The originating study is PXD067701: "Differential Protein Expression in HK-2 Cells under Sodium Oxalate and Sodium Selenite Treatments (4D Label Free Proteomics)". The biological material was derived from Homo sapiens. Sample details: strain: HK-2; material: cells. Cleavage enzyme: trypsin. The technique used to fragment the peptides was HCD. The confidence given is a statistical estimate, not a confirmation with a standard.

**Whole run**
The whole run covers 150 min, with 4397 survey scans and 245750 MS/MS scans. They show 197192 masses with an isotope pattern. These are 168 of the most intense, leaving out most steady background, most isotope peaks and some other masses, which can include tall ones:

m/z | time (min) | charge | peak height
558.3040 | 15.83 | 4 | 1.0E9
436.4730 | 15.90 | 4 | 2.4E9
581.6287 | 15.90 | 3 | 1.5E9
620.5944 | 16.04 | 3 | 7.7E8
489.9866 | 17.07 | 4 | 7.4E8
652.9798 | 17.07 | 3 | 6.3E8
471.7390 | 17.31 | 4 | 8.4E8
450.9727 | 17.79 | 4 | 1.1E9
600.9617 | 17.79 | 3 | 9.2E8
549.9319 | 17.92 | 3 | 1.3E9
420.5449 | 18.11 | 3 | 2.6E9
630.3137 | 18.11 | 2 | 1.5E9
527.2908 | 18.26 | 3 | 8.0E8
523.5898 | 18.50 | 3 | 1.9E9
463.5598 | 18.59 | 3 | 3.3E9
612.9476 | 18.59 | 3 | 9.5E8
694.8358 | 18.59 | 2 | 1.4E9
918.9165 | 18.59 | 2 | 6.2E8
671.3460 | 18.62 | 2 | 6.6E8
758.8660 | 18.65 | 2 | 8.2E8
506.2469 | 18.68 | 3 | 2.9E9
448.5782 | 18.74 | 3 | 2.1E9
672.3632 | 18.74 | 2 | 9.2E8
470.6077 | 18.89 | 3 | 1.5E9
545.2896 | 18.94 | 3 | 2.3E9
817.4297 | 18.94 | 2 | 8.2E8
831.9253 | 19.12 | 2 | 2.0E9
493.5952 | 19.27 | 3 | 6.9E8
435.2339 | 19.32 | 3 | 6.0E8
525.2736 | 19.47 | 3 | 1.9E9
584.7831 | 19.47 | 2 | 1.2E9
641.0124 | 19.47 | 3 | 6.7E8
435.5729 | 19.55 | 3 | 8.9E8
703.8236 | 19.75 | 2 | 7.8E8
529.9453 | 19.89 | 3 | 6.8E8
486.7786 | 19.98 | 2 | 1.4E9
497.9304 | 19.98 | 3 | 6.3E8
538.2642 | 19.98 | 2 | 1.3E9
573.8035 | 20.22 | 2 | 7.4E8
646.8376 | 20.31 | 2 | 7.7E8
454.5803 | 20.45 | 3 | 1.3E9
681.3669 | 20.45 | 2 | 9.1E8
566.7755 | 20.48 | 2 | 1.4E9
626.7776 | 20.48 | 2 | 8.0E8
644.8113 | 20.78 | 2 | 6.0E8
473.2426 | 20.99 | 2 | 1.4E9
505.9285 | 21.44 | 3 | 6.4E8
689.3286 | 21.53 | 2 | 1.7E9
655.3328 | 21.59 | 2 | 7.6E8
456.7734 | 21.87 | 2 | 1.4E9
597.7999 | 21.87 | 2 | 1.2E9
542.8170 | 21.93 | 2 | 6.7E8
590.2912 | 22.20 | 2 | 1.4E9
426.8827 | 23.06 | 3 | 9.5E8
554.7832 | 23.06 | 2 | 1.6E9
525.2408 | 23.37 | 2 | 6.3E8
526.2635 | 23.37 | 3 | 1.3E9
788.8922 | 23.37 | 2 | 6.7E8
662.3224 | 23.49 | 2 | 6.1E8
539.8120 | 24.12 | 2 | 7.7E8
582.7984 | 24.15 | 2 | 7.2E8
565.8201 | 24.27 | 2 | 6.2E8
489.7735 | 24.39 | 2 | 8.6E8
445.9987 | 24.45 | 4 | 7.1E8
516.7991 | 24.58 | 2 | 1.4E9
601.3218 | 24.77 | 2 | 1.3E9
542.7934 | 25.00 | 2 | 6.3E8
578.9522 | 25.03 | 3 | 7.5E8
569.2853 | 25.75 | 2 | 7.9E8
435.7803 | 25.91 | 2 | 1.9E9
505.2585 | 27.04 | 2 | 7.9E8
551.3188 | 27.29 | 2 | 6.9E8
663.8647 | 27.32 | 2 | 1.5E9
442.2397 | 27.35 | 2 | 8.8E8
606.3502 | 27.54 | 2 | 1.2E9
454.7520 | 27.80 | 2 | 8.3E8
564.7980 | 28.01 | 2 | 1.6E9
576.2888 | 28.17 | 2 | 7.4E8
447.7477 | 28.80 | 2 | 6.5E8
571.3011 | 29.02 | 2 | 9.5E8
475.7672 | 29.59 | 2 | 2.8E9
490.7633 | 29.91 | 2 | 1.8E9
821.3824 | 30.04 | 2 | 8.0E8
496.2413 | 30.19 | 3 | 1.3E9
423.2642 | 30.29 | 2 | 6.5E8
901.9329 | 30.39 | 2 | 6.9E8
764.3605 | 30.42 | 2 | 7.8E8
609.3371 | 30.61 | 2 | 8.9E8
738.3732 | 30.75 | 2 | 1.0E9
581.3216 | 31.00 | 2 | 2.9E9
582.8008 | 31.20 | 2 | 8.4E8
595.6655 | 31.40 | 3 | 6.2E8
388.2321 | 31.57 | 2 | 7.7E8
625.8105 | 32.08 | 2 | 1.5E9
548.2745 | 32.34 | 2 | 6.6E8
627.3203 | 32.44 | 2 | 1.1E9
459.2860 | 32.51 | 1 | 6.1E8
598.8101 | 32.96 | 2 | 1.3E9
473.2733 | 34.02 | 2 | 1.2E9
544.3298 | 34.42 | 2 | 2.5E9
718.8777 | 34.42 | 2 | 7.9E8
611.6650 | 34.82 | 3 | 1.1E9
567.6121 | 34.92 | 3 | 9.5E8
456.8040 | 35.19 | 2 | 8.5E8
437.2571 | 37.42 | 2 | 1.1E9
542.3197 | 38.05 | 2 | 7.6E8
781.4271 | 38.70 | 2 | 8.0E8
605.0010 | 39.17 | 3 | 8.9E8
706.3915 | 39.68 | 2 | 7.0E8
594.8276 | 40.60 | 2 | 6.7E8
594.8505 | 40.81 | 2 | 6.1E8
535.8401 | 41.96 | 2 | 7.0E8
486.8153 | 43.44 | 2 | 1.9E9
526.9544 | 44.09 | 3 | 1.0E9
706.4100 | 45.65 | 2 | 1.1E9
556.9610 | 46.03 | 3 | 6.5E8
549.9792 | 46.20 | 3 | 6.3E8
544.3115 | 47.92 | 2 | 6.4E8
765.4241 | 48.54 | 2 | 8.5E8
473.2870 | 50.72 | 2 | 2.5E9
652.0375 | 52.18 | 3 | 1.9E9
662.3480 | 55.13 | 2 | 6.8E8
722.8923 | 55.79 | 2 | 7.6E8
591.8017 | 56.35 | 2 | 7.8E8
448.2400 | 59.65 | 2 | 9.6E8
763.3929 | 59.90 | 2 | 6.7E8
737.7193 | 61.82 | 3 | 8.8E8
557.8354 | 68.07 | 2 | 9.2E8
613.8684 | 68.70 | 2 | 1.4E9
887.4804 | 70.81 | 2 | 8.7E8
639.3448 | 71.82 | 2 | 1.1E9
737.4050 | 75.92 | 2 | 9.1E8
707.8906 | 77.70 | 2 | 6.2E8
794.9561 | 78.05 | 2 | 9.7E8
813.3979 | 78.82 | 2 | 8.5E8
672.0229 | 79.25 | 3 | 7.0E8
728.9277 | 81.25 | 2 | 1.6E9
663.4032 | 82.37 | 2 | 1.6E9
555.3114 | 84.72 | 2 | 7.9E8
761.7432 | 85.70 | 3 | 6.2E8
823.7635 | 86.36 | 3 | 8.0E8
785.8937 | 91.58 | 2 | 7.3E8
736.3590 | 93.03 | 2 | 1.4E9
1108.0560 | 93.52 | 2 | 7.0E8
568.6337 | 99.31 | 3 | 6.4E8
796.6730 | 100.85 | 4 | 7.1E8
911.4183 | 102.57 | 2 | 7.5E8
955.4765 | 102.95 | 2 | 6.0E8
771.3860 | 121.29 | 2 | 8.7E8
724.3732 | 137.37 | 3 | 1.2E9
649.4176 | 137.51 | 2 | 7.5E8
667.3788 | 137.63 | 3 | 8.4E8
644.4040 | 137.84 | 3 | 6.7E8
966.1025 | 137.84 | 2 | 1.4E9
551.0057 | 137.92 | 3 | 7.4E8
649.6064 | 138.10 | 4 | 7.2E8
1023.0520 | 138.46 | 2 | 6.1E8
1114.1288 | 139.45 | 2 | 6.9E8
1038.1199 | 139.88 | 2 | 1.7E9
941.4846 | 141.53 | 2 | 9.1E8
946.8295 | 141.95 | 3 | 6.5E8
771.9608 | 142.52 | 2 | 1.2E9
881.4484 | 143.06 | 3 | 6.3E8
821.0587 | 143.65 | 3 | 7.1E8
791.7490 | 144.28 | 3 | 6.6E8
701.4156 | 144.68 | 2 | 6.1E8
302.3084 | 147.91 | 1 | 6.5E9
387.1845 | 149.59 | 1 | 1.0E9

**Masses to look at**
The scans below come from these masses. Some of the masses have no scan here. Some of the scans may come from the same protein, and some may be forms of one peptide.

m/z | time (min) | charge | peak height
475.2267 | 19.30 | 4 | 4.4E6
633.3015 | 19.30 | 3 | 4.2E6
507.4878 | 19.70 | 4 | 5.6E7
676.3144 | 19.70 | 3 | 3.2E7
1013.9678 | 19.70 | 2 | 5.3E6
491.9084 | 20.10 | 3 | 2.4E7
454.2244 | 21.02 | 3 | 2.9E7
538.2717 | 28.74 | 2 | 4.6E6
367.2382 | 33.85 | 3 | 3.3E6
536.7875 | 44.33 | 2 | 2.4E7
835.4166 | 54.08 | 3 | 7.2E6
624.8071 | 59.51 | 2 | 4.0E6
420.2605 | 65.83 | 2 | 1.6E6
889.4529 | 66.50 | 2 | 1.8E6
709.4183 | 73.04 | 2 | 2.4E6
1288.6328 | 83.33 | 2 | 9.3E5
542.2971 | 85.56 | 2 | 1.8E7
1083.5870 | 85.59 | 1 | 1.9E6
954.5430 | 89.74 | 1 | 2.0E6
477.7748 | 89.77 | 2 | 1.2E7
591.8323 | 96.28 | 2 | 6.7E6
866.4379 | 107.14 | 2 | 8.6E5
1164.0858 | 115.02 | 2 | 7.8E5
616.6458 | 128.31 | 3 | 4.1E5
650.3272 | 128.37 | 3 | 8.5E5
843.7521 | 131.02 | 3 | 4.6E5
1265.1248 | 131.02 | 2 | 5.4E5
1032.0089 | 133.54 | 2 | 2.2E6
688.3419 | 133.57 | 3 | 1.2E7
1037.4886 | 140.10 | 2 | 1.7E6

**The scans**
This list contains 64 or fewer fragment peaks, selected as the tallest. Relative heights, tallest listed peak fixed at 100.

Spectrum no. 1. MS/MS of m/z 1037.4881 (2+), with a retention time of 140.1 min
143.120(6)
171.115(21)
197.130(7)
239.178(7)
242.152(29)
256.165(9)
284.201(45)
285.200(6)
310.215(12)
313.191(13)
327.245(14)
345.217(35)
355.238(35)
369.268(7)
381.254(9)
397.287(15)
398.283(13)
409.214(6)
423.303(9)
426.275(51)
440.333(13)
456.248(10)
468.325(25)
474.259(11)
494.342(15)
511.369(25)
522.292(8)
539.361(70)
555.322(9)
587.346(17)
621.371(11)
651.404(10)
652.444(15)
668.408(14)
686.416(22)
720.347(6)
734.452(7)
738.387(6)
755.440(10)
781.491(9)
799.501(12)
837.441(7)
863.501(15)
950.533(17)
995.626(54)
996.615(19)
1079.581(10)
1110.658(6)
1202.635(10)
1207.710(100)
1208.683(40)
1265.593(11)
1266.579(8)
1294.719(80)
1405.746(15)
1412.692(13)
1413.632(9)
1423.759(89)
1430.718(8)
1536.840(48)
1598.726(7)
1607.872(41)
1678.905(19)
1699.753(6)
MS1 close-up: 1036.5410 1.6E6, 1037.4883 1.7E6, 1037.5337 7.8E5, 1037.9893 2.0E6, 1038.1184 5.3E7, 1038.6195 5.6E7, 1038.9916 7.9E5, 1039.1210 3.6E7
Annotation:
- y10, 1265.59
- y12, 1598.73
- y13, 1699.75
Top hit: NPYTWFTMEALEETWR
Estimated confidence: 50%

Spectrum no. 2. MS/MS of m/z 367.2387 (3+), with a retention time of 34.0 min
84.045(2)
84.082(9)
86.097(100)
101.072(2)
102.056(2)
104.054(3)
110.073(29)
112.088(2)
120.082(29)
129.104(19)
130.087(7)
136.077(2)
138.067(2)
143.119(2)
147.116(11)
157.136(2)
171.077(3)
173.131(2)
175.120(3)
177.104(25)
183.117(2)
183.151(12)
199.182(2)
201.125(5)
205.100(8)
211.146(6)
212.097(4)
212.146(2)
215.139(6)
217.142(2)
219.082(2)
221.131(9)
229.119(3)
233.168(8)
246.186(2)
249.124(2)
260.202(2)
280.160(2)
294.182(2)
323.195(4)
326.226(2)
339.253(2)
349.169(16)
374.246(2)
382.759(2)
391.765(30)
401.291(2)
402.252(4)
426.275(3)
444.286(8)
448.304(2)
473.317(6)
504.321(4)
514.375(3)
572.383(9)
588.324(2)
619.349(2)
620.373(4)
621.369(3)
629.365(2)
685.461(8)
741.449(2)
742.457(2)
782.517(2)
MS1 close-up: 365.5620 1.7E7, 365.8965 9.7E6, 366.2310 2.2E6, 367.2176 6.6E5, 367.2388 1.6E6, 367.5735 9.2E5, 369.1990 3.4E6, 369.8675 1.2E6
Annotation:
- y1, 147.12
- y2, 246.19
- y4, 444.29
- y5, 572.38
- y6, 685.46
- y7, 782.52
- y7++, 391.77
- y8++, 448.30
- b2, 205.10
- y1-H2O, 129.10
- y1-NH3, 130.09
- y4-H2O, 426.28
- y7-H2O++, 382.76
- a2, 177.10
- internal-TV-CO, 173.13
- internal-TV-H2O, 183.12
- internal-IP-CO, 183.15
- internal-TV, 201.13
- internal-IP, 211.15
- K-NH3 immonium, 84.08
- L/I immonium, 86.10
- F immonium, 120.08
Top hit: GFIPLKPTVK
Estimated confidence: 99%

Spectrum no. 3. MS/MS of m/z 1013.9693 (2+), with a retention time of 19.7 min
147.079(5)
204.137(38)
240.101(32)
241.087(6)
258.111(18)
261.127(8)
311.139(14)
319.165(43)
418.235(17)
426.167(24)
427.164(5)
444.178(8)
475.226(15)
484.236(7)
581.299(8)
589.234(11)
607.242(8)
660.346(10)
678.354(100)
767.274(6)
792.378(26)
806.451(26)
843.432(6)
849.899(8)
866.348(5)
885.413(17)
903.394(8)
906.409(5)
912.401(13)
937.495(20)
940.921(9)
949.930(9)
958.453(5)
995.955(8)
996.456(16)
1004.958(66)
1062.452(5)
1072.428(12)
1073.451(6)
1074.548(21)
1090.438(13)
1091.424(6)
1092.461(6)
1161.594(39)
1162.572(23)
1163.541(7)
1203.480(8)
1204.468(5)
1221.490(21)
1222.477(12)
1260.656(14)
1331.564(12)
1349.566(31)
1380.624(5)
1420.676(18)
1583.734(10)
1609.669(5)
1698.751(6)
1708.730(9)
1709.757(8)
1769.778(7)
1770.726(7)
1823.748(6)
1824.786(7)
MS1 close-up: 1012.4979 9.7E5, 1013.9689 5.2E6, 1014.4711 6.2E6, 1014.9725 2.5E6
Annotation:
- y2, 204.14
- y3, 319.17
- y4, 418.24
- y5, 581.30
- y6, 678.35
- y7, 806.45
- y8, 937.50
- y9, 1074.55
- y10, 1161.59
- y11, 1260.66
- y12, 1420.68
- y13, 1583.73
- y13++, 792.38
- y14++, 849.90
- y15++, 885.41
- b2, 258.11
- b4, 444.18
- b5, 607.24
- b6, 767.27
- b7, 866.35
- b9, 1090.44
- b10, 1221.49
- b11, 1349.57
- b15++, 912.40
- y6-H2O, 660.35
- y16-NH3++, 940.92
- b2-H2O, 240.10
- b2-NH3, 241.09
- b3-H2O, 311.14
- b4-H2O, 426.17
- b5-H2O, 589.23
- b9-H2O, 1072.43
- b10-H2O, 1203.48
- b10-NH3, 1204.47
- b11-H2O, 1331.56
- b15-H2O++, 903.39
- parent-H2O++, 1004.96
- internal-PY, 261.13
- internal-PYVD, 475.23
- internal-SHMK, 484.24
Top hit: EQADYC[Carbamidomethyl]VSHMKPYVDGK
Estimated confidence: 99%

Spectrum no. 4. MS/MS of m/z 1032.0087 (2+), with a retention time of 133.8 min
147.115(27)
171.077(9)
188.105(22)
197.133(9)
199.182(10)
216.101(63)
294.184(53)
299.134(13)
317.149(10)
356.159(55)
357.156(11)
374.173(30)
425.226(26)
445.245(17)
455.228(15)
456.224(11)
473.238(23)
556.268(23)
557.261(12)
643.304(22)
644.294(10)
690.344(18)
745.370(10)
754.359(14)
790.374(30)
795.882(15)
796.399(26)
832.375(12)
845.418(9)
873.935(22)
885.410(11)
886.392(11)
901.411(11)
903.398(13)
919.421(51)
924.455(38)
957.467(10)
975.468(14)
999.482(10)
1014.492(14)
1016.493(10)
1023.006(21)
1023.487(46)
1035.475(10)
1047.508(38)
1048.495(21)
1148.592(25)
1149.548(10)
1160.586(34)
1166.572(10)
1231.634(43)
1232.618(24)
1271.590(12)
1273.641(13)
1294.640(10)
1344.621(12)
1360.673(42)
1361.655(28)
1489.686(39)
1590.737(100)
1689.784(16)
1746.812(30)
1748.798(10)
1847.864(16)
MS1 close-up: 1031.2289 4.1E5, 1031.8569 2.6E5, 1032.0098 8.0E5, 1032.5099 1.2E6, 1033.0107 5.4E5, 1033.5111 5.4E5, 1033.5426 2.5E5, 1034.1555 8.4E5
Annotation:
- y1, 147.12
- y2, 294.18
- y3, 425.23
- y4, 556.27
- y5, 643.30
- y6, 790.37
- y7, 919.42
- y8, 1047.51
- y9, 1160.59
- y10, 1231.63
- y11, 1360.67
- y12, 1489.69
- y12++, 745.37
- y13, 1590.74
- y13++, 795.88
- y14++, 845.42
- y15, 1746.81
- y15++, 873.94
- y16, 1847.86
- y16++, 924.46
- b2, 216.10
- b3, 317.15
- b4, 374.17
- b5, 473.24
- b8, 832.38
- b9, 903.40
- b10, 1016.49
- b12, 1273.64
- b14++, 754.36
- b16++, 885.41
- y7-H2O, 901.41
- b3-H2O, 299.13
- b4-H2O, 356.16
- b5-H2O, 455.23
- b6-NH3, 557.26
- b9-NH3, 886.39
- b10-NH3, 999.48
- a2, 188.11
- a5, 445.25
- parent-H2O++, 1023.01
- parent-NH3++, 1023.49
Top hit: NTTGVTEEALKEFSMMFK
Estimated confidence: 99%

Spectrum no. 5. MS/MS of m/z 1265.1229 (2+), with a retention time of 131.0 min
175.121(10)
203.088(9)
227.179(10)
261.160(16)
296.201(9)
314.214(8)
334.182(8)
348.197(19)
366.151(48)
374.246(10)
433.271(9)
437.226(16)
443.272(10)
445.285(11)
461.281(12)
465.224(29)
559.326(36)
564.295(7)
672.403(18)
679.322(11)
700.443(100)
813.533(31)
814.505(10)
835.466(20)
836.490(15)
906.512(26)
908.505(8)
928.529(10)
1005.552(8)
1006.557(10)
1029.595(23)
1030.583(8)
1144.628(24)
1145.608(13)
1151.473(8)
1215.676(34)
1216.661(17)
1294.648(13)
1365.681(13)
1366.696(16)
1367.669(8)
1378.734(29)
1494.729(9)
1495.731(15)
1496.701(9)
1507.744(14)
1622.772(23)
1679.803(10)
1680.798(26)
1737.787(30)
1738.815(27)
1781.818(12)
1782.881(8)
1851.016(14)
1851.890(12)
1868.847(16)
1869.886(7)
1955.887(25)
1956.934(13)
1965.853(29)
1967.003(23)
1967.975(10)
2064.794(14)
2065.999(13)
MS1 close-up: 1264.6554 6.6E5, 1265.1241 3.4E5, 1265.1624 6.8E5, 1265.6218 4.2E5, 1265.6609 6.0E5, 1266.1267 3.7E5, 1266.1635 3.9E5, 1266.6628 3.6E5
Annotation:
- y1, 175.12
- y6, 700.44
- y7, 813.53
- y8, 928.53
- y9, 1029.60
- y10, 1144.63
- y11, 1215.68
- y12, 1378.73
- y13, 1507.74
- y14, 1622.77
- y15, 1737.79
- b2, 203.09
- b3, 366.15
- b4, 465.22
- b5, 564.30
- b6, 679.32
- b10, 1151.47
- a4, 437.23
- internal-AYV, 334.18
Top hit: MAYVVDLDDEYADTDIPTTLIR
Estimated confidence: 99%

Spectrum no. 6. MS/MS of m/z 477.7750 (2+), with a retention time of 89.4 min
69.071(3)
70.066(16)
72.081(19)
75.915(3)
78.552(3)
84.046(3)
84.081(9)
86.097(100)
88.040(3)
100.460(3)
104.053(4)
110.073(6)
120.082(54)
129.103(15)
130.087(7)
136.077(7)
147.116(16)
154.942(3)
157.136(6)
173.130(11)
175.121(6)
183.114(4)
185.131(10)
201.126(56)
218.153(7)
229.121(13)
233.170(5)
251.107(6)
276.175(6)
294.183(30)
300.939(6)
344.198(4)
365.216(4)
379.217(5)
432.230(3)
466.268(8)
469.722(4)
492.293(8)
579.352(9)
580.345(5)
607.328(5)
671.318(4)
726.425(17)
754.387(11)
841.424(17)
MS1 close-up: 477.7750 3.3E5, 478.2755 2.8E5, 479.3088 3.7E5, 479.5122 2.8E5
Annotation:
- y1, 147.12
- y2, 218.15
- y3, 365.22
- y4, 466.27
- y5, 579.35
- y6, 726.43
- b2, 229.12
- y1-H2O, 129.10
- y1-NH3, 130.09
- a1, 88.04
- a2, 201.13
- K-NH3 immonium, 84.08
- L/I immonium, 86.10
- F immonium, 120.08
Top hit: DLFLTFAK
Estimated confidence: 99%

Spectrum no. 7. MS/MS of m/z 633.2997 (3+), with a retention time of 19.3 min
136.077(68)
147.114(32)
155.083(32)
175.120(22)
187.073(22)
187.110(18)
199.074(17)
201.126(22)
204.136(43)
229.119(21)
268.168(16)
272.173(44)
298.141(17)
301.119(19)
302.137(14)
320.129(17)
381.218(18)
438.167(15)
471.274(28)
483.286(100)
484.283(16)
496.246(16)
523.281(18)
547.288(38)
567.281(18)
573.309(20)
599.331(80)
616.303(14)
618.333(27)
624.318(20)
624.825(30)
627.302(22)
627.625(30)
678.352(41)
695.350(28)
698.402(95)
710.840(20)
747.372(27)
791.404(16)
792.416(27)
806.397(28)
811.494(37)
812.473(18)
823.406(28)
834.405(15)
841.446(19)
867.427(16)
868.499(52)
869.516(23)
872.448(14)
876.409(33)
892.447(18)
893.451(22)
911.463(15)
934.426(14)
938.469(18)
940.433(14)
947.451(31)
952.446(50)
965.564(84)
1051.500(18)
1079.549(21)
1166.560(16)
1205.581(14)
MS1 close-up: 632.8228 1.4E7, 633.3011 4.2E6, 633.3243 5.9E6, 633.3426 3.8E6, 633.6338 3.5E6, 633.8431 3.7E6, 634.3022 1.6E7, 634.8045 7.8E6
Annotation:
- y1, 147.11
- y2, 204.14
- y6, 678.35
- y12++, 710.84
- y2-NH3, 187.11
- y3-NH3, 302.14
- y15-H2O++, 876.41
- parent-NH3+++, 627.63
- Y immonium, 136.08
Top hit: QADYC[Carbamidomethyl]VSHMKPYVDGK
Estimated confidence: 40%

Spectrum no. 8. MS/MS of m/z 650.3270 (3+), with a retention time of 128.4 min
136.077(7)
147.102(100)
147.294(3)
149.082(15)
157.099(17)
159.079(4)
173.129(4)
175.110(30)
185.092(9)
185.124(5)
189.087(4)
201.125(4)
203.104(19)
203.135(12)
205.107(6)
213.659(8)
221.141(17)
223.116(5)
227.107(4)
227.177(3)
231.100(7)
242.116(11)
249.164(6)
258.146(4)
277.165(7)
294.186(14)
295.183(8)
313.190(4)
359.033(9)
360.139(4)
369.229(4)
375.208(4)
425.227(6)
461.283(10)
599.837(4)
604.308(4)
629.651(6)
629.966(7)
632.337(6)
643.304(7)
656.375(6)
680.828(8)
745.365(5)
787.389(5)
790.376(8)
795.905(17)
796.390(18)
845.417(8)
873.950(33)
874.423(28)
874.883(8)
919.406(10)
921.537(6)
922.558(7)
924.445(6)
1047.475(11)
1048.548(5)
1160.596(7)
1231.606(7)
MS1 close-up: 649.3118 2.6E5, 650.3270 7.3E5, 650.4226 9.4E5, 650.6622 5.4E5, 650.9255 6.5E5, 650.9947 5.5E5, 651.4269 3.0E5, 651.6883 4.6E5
Against scan 4, the neutral mass is about 114.04 Da lighter. The peaks in common include scan 4's y3, y5, y6, y7, y9, y12++, y14++ and y16++. Moved by the same mass: that scan's b3 to 203.10 (b2 here).
Annotation:
- y2, 294.19
- y3, 425.23
- y5, 643.30
- y6, 790.38
- y7, 919.41
- y9, 1160.60
- y10, 1231.61
- y11++, 680.83
- y12++, 745.37
- y14++, 845.42
- y16++, 924.45
- b2, 203.10
- b2-H2O, 185.09
- b3-H2O, 242.12
- a2, 175.11
- internal-TGV, 258.15
Top hit: TTGVTEEALKEFSMMFK
Estimated confidence: 99%

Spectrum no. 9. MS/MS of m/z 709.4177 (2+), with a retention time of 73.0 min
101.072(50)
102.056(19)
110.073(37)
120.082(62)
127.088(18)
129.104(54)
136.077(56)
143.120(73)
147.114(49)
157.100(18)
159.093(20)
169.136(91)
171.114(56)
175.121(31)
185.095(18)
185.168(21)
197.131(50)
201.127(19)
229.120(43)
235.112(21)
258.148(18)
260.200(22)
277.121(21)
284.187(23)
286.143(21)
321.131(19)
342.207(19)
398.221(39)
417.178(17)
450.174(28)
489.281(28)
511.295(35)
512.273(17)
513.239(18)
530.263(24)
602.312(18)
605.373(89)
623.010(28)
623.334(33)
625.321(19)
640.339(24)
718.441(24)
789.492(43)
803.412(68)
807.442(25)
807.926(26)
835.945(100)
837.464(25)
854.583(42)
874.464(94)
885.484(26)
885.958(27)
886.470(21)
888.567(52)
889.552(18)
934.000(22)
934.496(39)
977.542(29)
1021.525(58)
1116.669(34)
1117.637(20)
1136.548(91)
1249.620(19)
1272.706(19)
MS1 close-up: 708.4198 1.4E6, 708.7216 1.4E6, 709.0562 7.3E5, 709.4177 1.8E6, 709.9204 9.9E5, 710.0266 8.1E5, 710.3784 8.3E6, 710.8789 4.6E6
Annotation:
- y1, 147.11
- y5, 605.37
- y7, 789.49
- y8, 888.57
- b4, 417.18
- b5, 530.26
- y1-H2O, 129.10
- b5-NH3, 513.24
- Q immonium, 101.07
- Y immonium, 136.08
Top hit: SSQNLVAIPVYVK
Estimated confidence: 99%

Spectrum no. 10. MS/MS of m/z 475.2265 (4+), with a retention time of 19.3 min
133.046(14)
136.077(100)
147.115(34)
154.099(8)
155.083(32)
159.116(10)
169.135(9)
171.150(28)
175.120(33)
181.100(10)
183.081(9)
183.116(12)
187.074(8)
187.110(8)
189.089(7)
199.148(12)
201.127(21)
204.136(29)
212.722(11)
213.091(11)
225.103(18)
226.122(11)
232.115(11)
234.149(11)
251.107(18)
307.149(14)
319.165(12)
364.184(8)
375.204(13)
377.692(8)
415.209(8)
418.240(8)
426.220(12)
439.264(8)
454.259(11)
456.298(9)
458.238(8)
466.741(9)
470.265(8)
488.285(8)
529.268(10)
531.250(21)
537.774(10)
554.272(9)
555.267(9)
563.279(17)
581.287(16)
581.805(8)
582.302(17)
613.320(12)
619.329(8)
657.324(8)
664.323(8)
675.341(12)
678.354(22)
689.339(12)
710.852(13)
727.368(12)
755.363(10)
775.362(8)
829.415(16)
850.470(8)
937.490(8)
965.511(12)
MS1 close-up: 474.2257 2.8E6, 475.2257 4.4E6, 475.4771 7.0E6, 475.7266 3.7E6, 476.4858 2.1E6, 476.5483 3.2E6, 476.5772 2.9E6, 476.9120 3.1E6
Relative to scan 3, the neutral mass is about 129.05 Da lighter. Shared peaks include scan 3's y2, y3, y4, y6 and y8.
Annotation:
- y1, 147.12
- y2, 204.14
- y3, 319.17
- y4, 418.24
- y6, 678.35
- y8, 937.49
- y9++, 537.77
- y10++, 581.29
- y12++, 710.85
- y2-NH3, 187.11
- y5-H2O, 563.28
- y9-NH3++, 529.27
- b2-NH3, 183.08
- C(cam) immonium, 133.05
- Y immonium, 136.08
Top hit: QADYC[Carbamidomethyl]VSHMKPYVDGK
Estimated confidence: 99%

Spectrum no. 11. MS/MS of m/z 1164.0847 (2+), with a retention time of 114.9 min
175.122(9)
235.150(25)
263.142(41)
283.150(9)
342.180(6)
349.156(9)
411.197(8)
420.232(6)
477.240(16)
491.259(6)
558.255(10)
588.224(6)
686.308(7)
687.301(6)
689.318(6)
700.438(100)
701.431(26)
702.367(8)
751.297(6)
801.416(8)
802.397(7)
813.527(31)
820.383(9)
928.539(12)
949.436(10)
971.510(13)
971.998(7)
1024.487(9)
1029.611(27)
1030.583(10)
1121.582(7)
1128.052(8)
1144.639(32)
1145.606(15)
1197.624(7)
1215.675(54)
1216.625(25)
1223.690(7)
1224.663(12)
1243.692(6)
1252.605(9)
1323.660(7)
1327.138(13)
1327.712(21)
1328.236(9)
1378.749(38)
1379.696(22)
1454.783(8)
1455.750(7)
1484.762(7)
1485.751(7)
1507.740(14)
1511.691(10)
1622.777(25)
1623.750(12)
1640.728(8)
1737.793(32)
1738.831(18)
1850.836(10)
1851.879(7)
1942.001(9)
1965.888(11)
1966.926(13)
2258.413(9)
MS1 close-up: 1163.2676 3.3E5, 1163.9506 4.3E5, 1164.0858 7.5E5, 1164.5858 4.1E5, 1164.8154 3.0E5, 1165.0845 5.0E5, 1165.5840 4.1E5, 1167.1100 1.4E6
Compared with scan 5, this peptide measures about 202.08 Da lighter. The peaks in common include that scan's y8, y9, y10, y11, y12, y13, y14 and y15. Moved by the same mass: scan 5's b4 to 263.14 (b2 here), b6 to 477.24 (b4 here).
Annotation:
- y1, 175.12
- y6, 700.44
- y7, 813.53
- y8, 928.54
- y9, 1029.61
- y10, 1144.64
- y11, 1215.68
- y12, 1378.75
- y13, 1507.74
- y14, 1622.78
- y15, 1737.79
- b2, 263.14
- b4, 477.24
- b7, 820.38
- b8, 949.44
- y11-H2O, 1197.62
- y18-NH3++, 1024.49
- a2, 235.15
Top hit: YVVDLDDEYADTDIPTTLIR
Estimated confidence: 99%

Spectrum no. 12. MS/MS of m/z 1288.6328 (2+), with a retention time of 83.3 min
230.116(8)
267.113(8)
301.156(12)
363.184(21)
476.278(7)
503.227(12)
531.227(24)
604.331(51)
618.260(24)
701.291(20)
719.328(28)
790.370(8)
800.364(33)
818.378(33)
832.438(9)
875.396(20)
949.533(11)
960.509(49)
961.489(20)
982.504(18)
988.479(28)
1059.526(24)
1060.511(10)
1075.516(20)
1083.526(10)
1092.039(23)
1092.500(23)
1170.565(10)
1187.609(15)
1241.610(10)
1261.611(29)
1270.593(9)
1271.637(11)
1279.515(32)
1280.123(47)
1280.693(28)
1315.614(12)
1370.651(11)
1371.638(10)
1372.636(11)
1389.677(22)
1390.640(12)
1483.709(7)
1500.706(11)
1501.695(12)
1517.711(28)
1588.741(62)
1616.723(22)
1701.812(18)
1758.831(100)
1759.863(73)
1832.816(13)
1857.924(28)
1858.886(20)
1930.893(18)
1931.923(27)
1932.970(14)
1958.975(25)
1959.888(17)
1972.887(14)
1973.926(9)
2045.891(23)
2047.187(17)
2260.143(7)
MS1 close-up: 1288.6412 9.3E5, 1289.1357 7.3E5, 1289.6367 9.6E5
Annotation:
- y3, 363.18
- y5, 604.33
- y7, 832.44
- y8, 960.51
- y9, 1075.52
- y10, 1261.61
- y11, 1389.68
- y12, 1517.71
- y13, 1588.74
- y14, 1701.81
- y15, 1758.83
- y16, 1857.92
- y17, 1958.98
- y19++, 1092.04
- b4, 531.23
- b5, 618.26
- b7, 818.38
- b8, 875.40
- b9, 988.48
- b10, 1059.53
- b12, 1315.61
- b13, 1501.70
- b14, 1616.72
- b17, 1972.89
- y11-H2O, 1371.64
- y11-NH3, 1372.64
- y12-NH3, 1500.71
- y19-NH3++, 1083.53
- b6-H2O, 701.29
- b7-H2O, 800.36
- b11-NH3, 1170.57
- b13-H2O, 1483.71
- a4, 503.23
- a7, 790.37
- parent-NH3++, 1280.12
Top hit: YTEHSTVGLAQQWDQLDQLGMR
Estimated confidence: 99%

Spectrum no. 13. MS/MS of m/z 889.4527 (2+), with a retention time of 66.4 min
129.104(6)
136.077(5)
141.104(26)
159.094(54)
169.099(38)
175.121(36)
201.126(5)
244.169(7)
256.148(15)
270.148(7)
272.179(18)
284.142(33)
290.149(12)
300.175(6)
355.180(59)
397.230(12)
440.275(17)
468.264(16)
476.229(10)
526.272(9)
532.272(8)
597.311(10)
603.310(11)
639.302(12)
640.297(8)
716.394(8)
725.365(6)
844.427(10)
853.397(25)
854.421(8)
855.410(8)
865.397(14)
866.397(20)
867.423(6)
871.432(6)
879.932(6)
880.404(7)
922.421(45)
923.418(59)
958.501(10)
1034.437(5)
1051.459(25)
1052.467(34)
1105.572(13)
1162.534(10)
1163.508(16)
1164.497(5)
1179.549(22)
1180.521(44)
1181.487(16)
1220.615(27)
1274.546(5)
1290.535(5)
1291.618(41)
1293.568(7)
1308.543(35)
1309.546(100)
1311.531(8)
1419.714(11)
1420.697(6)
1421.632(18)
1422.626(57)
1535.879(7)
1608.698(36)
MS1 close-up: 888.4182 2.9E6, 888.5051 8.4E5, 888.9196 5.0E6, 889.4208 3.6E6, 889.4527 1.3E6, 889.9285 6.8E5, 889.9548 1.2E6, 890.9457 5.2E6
Annotation:
- y1, 175.12
- y2, 290.15
- y4, 532.27
- y5, 603.31
- y6, 716.39
- y8, 958.50
- y9, 1105.57
- y10, 1220.62
- y11, 1291.62
- y12, 1419.71
- b2, 201.13
- b3-H2O, 270.15
Top hit: LSSAQADFNQLAELDR
Estimated confidence: 90%

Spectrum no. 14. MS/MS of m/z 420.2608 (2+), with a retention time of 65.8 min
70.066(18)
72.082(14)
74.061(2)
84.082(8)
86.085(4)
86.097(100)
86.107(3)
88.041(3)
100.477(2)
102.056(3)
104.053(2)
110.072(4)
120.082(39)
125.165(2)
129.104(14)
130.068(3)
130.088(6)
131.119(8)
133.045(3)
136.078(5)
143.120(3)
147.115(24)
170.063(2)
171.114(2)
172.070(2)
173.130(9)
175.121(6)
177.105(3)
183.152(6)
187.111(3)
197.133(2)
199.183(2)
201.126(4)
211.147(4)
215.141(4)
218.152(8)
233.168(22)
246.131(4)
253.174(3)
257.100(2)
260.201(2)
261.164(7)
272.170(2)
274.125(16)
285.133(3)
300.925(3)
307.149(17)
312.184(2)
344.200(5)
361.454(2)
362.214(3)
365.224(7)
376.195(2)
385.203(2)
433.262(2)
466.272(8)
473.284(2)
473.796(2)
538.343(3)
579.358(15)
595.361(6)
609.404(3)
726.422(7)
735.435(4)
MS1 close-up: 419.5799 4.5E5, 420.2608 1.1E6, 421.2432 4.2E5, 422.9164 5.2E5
Compared with scan 6, the neutral mass is about 115.03 Da lighter. Recurring here: scan 6's y1, y2, y3, y4, y5 and y6.
Annotation:
- y1, 147.12
- y2, 218.15
- y3, 365.22
- y4, 466.27
- y5, 579.36
- y6, 726.42
- b2, 261.16
- y1-H2O, 129.10
- y1-NH3, 130.09
- y2-NH3, 201.13
- a2, 233.17
- internal-LT-H2O, 197.13
- internal-LT, 215.14
- internal-FLT-H2O, 344.20
- internal-FLT, 362.21
- T immonium, 74.06
- K-NH3 immonium, 84.08
- L/I immonium, 86.10
- F immonium, 120.08
Top hit: LFLTFAK
Estimated confidence: 99%

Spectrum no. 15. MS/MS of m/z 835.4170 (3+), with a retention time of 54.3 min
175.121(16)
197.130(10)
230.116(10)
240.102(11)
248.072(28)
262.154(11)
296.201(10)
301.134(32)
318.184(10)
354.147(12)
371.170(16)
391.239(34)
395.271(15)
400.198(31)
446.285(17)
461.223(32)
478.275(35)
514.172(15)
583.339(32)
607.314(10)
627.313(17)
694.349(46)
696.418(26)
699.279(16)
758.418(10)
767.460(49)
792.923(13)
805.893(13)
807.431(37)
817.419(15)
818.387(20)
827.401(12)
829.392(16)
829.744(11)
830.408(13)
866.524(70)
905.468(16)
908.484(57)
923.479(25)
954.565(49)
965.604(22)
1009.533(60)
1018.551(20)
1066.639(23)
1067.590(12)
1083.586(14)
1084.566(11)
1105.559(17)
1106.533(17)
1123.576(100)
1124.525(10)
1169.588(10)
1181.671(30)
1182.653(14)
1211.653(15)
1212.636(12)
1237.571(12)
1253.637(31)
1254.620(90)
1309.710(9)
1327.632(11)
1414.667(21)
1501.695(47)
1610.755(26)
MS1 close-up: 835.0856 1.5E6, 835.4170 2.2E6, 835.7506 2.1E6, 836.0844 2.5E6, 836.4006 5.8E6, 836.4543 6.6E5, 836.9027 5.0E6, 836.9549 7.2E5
Annotation:
- y1, 175.12
- y2, 262.15
- y5, 583.34
- y6, 696.42
- y7, 767.46
- y8, 866.52
- y9, 965.60
- y10, 1066.64
- y11, 1181.67
- y12, 1309.71
- y15++, 792.92
- y18++, 923.48
- y21++, 1124.53
- b3, 371.17
- b2-NH3, 240.10
- b3-NH3, 354.15
- b4-NH3, 514.17
- parent-H2O+++, 829.39
Top hit: QQNC[Carbamidomethyl]QGGFSSTQDTVVALHALSR
Estimated confidence: 99%
Further peaks fit a co-eluting peptide: GISC[Carbamidomethyl]MNTTLSESPFK, charge 2, m/z 836.40; its peaks: y3 391.24, y5 607.31, y7 807.43, y10 1123.58

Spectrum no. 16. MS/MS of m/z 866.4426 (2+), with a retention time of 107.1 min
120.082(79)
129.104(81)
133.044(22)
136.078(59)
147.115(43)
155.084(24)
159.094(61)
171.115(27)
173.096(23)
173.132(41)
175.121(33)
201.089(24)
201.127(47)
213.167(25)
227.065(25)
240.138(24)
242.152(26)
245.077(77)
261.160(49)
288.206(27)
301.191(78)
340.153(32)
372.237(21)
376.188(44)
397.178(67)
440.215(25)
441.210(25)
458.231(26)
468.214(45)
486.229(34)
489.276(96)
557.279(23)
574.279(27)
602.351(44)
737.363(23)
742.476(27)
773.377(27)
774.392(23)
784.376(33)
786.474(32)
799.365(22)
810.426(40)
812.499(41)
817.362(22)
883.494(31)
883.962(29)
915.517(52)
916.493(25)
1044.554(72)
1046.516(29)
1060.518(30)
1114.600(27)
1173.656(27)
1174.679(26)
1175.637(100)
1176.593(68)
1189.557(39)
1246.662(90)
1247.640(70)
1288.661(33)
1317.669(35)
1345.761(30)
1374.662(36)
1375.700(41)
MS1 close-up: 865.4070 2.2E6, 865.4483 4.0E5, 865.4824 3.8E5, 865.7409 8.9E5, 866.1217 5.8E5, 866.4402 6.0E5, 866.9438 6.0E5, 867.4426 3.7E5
Annotation:
- y1, 147.12
- y2, 261.16
- y3, 376.19
- y4, 489.28
- y5, 602.35
- y7, 786.47
- y8, 915.52
- y9, 1044.55
- y12, 1317.67
- b2, 245.08
- b5, 486.23
- y1-H2O, 129.10
- b2-H2O, 227.07
- b3-H2O, 340.15
- b4-H2O, 397.18
- b5-H2O, 468.21
- internal-LGA, 242.15
Top hit: EDLGAAMEEALILDNK
Estimated confidence: 99%

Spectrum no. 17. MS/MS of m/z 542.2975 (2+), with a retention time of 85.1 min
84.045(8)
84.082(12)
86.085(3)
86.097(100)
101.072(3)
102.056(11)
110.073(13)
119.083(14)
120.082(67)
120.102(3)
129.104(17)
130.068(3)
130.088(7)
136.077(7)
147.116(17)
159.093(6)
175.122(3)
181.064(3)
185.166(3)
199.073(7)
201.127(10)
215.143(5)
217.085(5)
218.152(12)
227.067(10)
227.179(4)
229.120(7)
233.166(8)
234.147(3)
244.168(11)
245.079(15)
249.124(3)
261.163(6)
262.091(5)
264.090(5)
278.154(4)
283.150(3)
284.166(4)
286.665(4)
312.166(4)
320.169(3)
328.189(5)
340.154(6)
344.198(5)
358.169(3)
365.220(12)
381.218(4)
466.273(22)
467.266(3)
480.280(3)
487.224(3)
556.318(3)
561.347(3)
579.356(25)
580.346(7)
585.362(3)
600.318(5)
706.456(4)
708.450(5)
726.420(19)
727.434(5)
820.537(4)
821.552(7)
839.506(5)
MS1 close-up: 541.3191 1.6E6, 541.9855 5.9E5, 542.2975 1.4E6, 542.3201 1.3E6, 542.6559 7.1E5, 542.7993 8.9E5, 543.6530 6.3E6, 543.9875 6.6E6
Against scan 6, this peptide measures about 129.05 Da heavier. Recurring here: scan 6's y1, y2, y3, y4, y5 and y6. Shifted by that mass: scan 6's b2 to 358.17 (b3 here).
Annotation:
- y1, 147.12
- y2, 218.15
- y3, 365.22
- y4, 466.27
- y5, 579.36
- y6, 726.42
- y7, 839.51
- b2, 245.08
- b3, 358.17
- y1-H2O, 129.10
- y1-NH3, 130.09
- y2-NH3, 201.13
- y5-H2O, 561.35
- b2-H2O, 227.07
- b3-H2O, 340.15
- b4-H2O, 487.22
- b5-H2O, 600.32
- a1, 102.06
- a2, 217.09
- internal-LT, 215.14
- internal-DL, 229.12
- internal-LF-CO, 233.17
- internal-TF, 249.12
- internal-LF, 261.16
- E-H2O immonium, 84.05
- K-NH3 immonium, 84.08
- L/I immonium, 86.10
- F immonium, 120.08
Top hit: EDLFLTFAK
Estimated confidence: 99%

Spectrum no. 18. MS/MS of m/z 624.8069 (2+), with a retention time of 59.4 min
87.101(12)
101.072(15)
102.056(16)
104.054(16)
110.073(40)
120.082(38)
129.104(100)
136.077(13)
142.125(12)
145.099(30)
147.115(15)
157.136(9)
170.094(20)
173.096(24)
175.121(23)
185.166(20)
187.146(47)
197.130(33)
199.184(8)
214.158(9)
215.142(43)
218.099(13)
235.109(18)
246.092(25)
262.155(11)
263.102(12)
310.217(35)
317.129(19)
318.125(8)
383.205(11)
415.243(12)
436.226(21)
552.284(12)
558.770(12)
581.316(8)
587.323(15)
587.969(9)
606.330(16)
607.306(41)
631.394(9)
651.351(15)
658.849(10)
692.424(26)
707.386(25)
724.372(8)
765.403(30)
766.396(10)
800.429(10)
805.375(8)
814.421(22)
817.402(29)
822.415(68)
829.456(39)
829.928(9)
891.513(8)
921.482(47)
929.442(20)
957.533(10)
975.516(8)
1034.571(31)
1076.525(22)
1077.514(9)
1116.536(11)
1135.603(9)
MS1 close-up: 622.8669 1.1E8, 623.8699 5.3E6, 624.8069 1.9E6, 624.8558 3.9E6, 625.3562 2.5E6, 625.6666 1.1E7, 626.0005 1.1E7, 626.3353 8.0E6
Annotation:
- y1, 175.12
- y4, 552.28
- y5, 651.35
- y6, 814.42
- y7, 929.44
- y8, 1076.53
- b2, 173.10
- a2, 145.10
- E immonium, 102.06
- F immonium, 120.08
- Y immonium, 136.08
Top hit: TAFDYVEFTR
Estimated confidence: 90%

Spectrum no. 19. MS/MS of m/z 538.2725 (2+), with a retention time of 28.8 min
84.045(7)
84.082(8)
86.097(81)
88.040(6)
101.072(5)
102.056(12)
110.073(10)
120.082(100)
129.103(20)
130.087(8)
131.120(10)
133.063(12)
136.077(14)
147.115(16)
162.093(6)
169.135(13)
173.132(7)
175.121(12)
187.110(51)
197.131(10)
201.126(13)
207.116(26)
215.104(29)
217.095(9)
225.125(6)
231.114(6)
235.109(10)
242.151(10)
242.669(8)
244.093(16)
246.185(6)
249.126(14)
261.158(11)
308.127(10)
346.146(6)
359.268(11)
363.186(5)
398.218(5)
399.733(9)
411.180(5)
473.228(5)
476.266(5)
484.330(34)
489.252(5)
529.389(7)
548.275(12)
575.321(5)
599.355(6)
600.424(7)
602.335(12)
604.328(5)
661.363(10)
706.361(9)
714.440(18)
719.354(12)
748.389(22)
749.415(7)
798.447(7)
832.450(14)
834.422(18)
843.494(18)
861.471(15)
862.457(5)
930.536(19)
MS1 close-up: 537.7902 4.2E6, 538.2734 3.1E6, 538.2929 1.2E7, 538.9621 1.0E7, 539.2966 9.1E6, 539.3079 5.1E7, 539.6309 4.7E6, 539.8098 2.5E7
Compared with scan 12, the neutral mass is about 1500.72 Da lighter. Shared peaks include scan 12's y3, y5 and y7.
Annotation:
- y1, 175.12
- y3, 363.19
- y4, 476.27
- y5, 604.33
- y6, 719.35
- y7, 832.45
- b2, 244.09
- a1, 88.04
- Q-NH3 immonium, 84.05
- L/I immonium, 86.10
- Q immonium, 101.07
Top hit: DQLDQLGMR
Estimated confidence: 90%

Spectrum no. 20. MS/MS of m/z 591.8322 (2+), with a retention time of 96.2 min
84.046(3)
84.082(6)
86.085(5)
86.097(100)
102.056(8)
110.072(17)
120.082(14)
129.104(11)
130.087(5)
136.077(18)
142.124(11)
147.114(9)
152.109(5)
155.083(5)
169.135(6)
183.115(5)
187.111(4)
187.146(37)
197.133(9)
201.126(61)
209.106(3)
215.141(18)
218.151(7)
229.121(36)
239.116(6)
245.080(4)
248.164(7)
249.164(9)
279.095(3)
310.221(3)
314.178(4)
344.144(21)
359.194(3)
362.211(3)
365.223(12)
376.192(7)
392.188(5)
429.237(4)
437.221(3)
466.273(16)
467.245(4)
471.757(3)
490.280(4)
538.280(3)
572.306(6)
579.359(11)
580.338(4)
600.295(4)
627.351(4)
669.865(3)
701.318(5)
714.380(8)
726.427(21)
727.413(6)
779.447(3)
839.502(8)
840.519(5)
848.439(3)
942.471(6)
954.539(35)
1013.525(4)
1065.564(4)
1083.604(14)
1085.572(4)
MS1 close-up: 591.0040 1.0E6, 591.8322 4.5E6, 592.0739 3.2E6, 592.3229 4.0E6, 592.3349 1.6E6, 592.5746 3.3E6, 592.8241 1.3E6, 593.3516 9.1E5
Against scan 17, the neutral mass is about 99.07 Da heavier. Recurring here: that scan's y1, y2, y3, y4, y5, y6 and y7. Shifted by that mass: that scan's b2 to 344.14 (b3 here).
Annotation:
- y1, 147.11
- y2, 218.15
- y3, 365.22
- y4, 466.27
- y5, 579.36
- y6, 726.43
- y7, 839.50
- y8, 954.54
- y9, 1083.60
- b2, 229.12
- b3, 344.14
- y1-H2O, 129.10
- y1-NH3, 130.09
- y9-H2O, 1065.56
- a2, 201.13
- internal-LT-CO, 187.15
- internal-LT, 215.14
- internal-ED, 245.08
- internal-FLT, 362.21
- internal-DLF, 376.19
- E-H2O immonium, 84.05
- K-NH3 immonium, 84.08
- L/I immonium, 86.10
- E immonium, 102.06
- F immonium, 120.08
Top hit: VEDLFLTFAK
Estimated confidence: 99%

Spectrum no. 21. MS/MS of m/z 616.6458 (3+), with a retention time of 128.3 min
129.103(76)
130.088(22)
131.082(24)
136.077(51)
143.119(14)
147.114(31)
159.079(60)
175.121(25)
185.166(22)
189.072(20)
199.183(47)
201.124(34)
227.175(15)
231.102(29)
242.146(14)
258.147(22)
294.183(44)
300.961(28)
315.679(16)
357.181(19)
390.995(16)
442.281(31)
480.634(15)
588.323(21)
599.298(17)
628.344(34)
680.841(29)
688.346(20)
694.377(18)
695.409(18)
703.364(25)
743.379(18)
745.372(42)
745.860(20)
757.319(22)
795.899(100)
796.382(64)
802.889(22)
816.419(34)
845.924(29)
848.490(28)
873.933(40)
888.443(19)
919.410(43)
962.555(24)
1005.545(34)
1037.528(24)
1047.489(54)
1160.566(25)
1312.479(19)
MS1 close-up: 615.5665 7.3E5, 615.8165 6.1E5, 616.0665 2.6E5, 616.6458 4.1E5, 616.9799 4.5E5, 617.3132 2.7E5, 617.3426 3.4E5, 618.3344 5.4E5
Relative to scan 8, the neutral mass is about 101.04 Da lighter. Recurring here: scan 8's y2, y7, y11++ and y12++. Shifted by that mass, divided by the ion's charge: that scan's y16++ to 873.93 (y15++ here).
Annotation:
- y1, 147.11
- y2, 294.18
- y7, 919.41
- y11++, 680.84
- y12++, 745.37
- y15++, 873.93
- b2, 159.08
- b3, 258.15
- y1-H2O, 129.10
- y1-NH3, 130.09
- a2, 131.08
Top hit: TGVTEEALKEFSMMFK
Estimated confidence: 99%

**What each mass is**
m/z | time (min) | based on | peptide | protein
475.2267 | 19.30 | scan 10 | QADYC[Carbamidomethyl]VSHMKPYVDGK | SPTAN1
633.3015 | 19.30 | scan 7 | QADYC[Carbamidomethyl]VSHMKPYVDGK (only a guess) | SPTAN1, if the peptide is right
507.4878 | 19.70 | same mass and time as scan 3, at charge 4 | EQADYC[Carbamidomethyl]VSHMKPYVDGK | SPTAN1
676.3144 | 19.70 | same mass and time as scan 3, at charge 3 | EQADYC[Carbamidomethyl]VSHMKPYVDGK | SPTAN1
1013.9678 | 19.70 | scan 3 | EQADYC[Carbamidomethyl]VSHMKPYVDGK | SPTAN1
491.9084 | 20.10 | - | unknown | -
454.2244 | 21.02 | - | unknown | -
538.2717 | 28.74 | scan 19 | DQLDQLGMR | SPTAN1
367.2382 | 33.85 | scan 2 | GFIPLKPTVK | A2M of Bos taurus (or a close relative), a contaminant
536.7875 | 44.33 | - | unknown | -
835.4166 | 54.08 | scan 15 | QQNC[Carbamidomethyl]QGGFSSTQDTVVALHALSR | A2M of Bos taurus, a contaminant
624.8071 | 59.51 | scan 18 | TAFDYVEFTR | SPTAN1
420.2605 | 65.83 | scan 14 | LFLTFAK | SPTAN1
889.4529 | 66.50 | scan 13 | LSSAQADFNQLAELDR | SPTAN1
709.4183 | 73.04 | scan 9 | SSQNLVAIPVYVK | AP3M1
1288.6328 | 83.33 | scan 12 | YTEHSTVGLAQQWDQLDQLGMR | SPTAN1
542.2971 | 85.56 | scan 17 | EDLFLTFAK | SPTAN1
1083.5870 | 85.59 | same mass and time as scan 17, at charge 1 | EDLFLTFAK | SPTAN1
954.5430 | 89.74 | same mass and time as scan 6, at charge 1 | DLFLTFAK | SPTAN1
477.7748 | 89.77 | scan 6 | DLFLTFAK | SPTAN1
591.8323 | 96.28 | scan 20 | VEDLFLTFAK | SPTAN1
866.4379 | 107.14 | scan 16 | EDLGAAMEEALILDNK | SPTAN1
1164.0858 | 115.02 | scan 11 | YVVDLDDEYADTDIPTTLIR | IK
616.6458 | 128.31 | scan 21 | TGVTEEALKEFSMMFK | SPTAN1
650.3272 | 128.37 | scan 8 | TTGVTEEALKEFSMMFK | SPTAN1
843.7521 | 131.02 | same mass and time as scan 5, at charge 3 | MAYVVDLDDEYADTDIPTTLIR | IK
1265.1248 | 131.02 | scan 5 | MAYVVDLDDEYADTDIPTTLIR | IK
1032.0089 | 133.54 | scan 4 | NTTGVTEEALKEFSMMFK | SPTAN1
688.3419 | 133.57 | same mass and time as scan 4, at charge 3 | NTTGVTEEALKEFSMMFK | SPTAN1
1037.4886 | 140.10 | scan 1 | NPYTWFTMEALEETWR (only a guess) | SPTAN1, if the peptide is right

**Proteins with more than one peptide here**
- Scans 2 and 15: 2 peptides of Alpha-2-macroglobulin (A2M, Q7SIH1, Bos taurus), a common contaminant. These scans cover residues 1278-1300 and 1425-1434 of its 1510 residues. 1 of the peptides could also come from a close relative.
- Scans 3, 4, 6, 8, 10, 12, 13, 14, 16, 17, 18, 19, 20 and 21: 14 peptides of Spectrin alpha chain, non-erythrocytic 1 (SPTAN1, Q13813). These scans cover residues 2089-2098, 2140-2155, 2266-2303, 2316-2333, 2436-2452 and 2458-2467 of its 2472 residues. Scans 1 and 7 may belong here too.
- Scans 5 and 11: 2 peptides of Protein Red (IK, Q13123). These scans cover residues 237-258 of its 557 residues.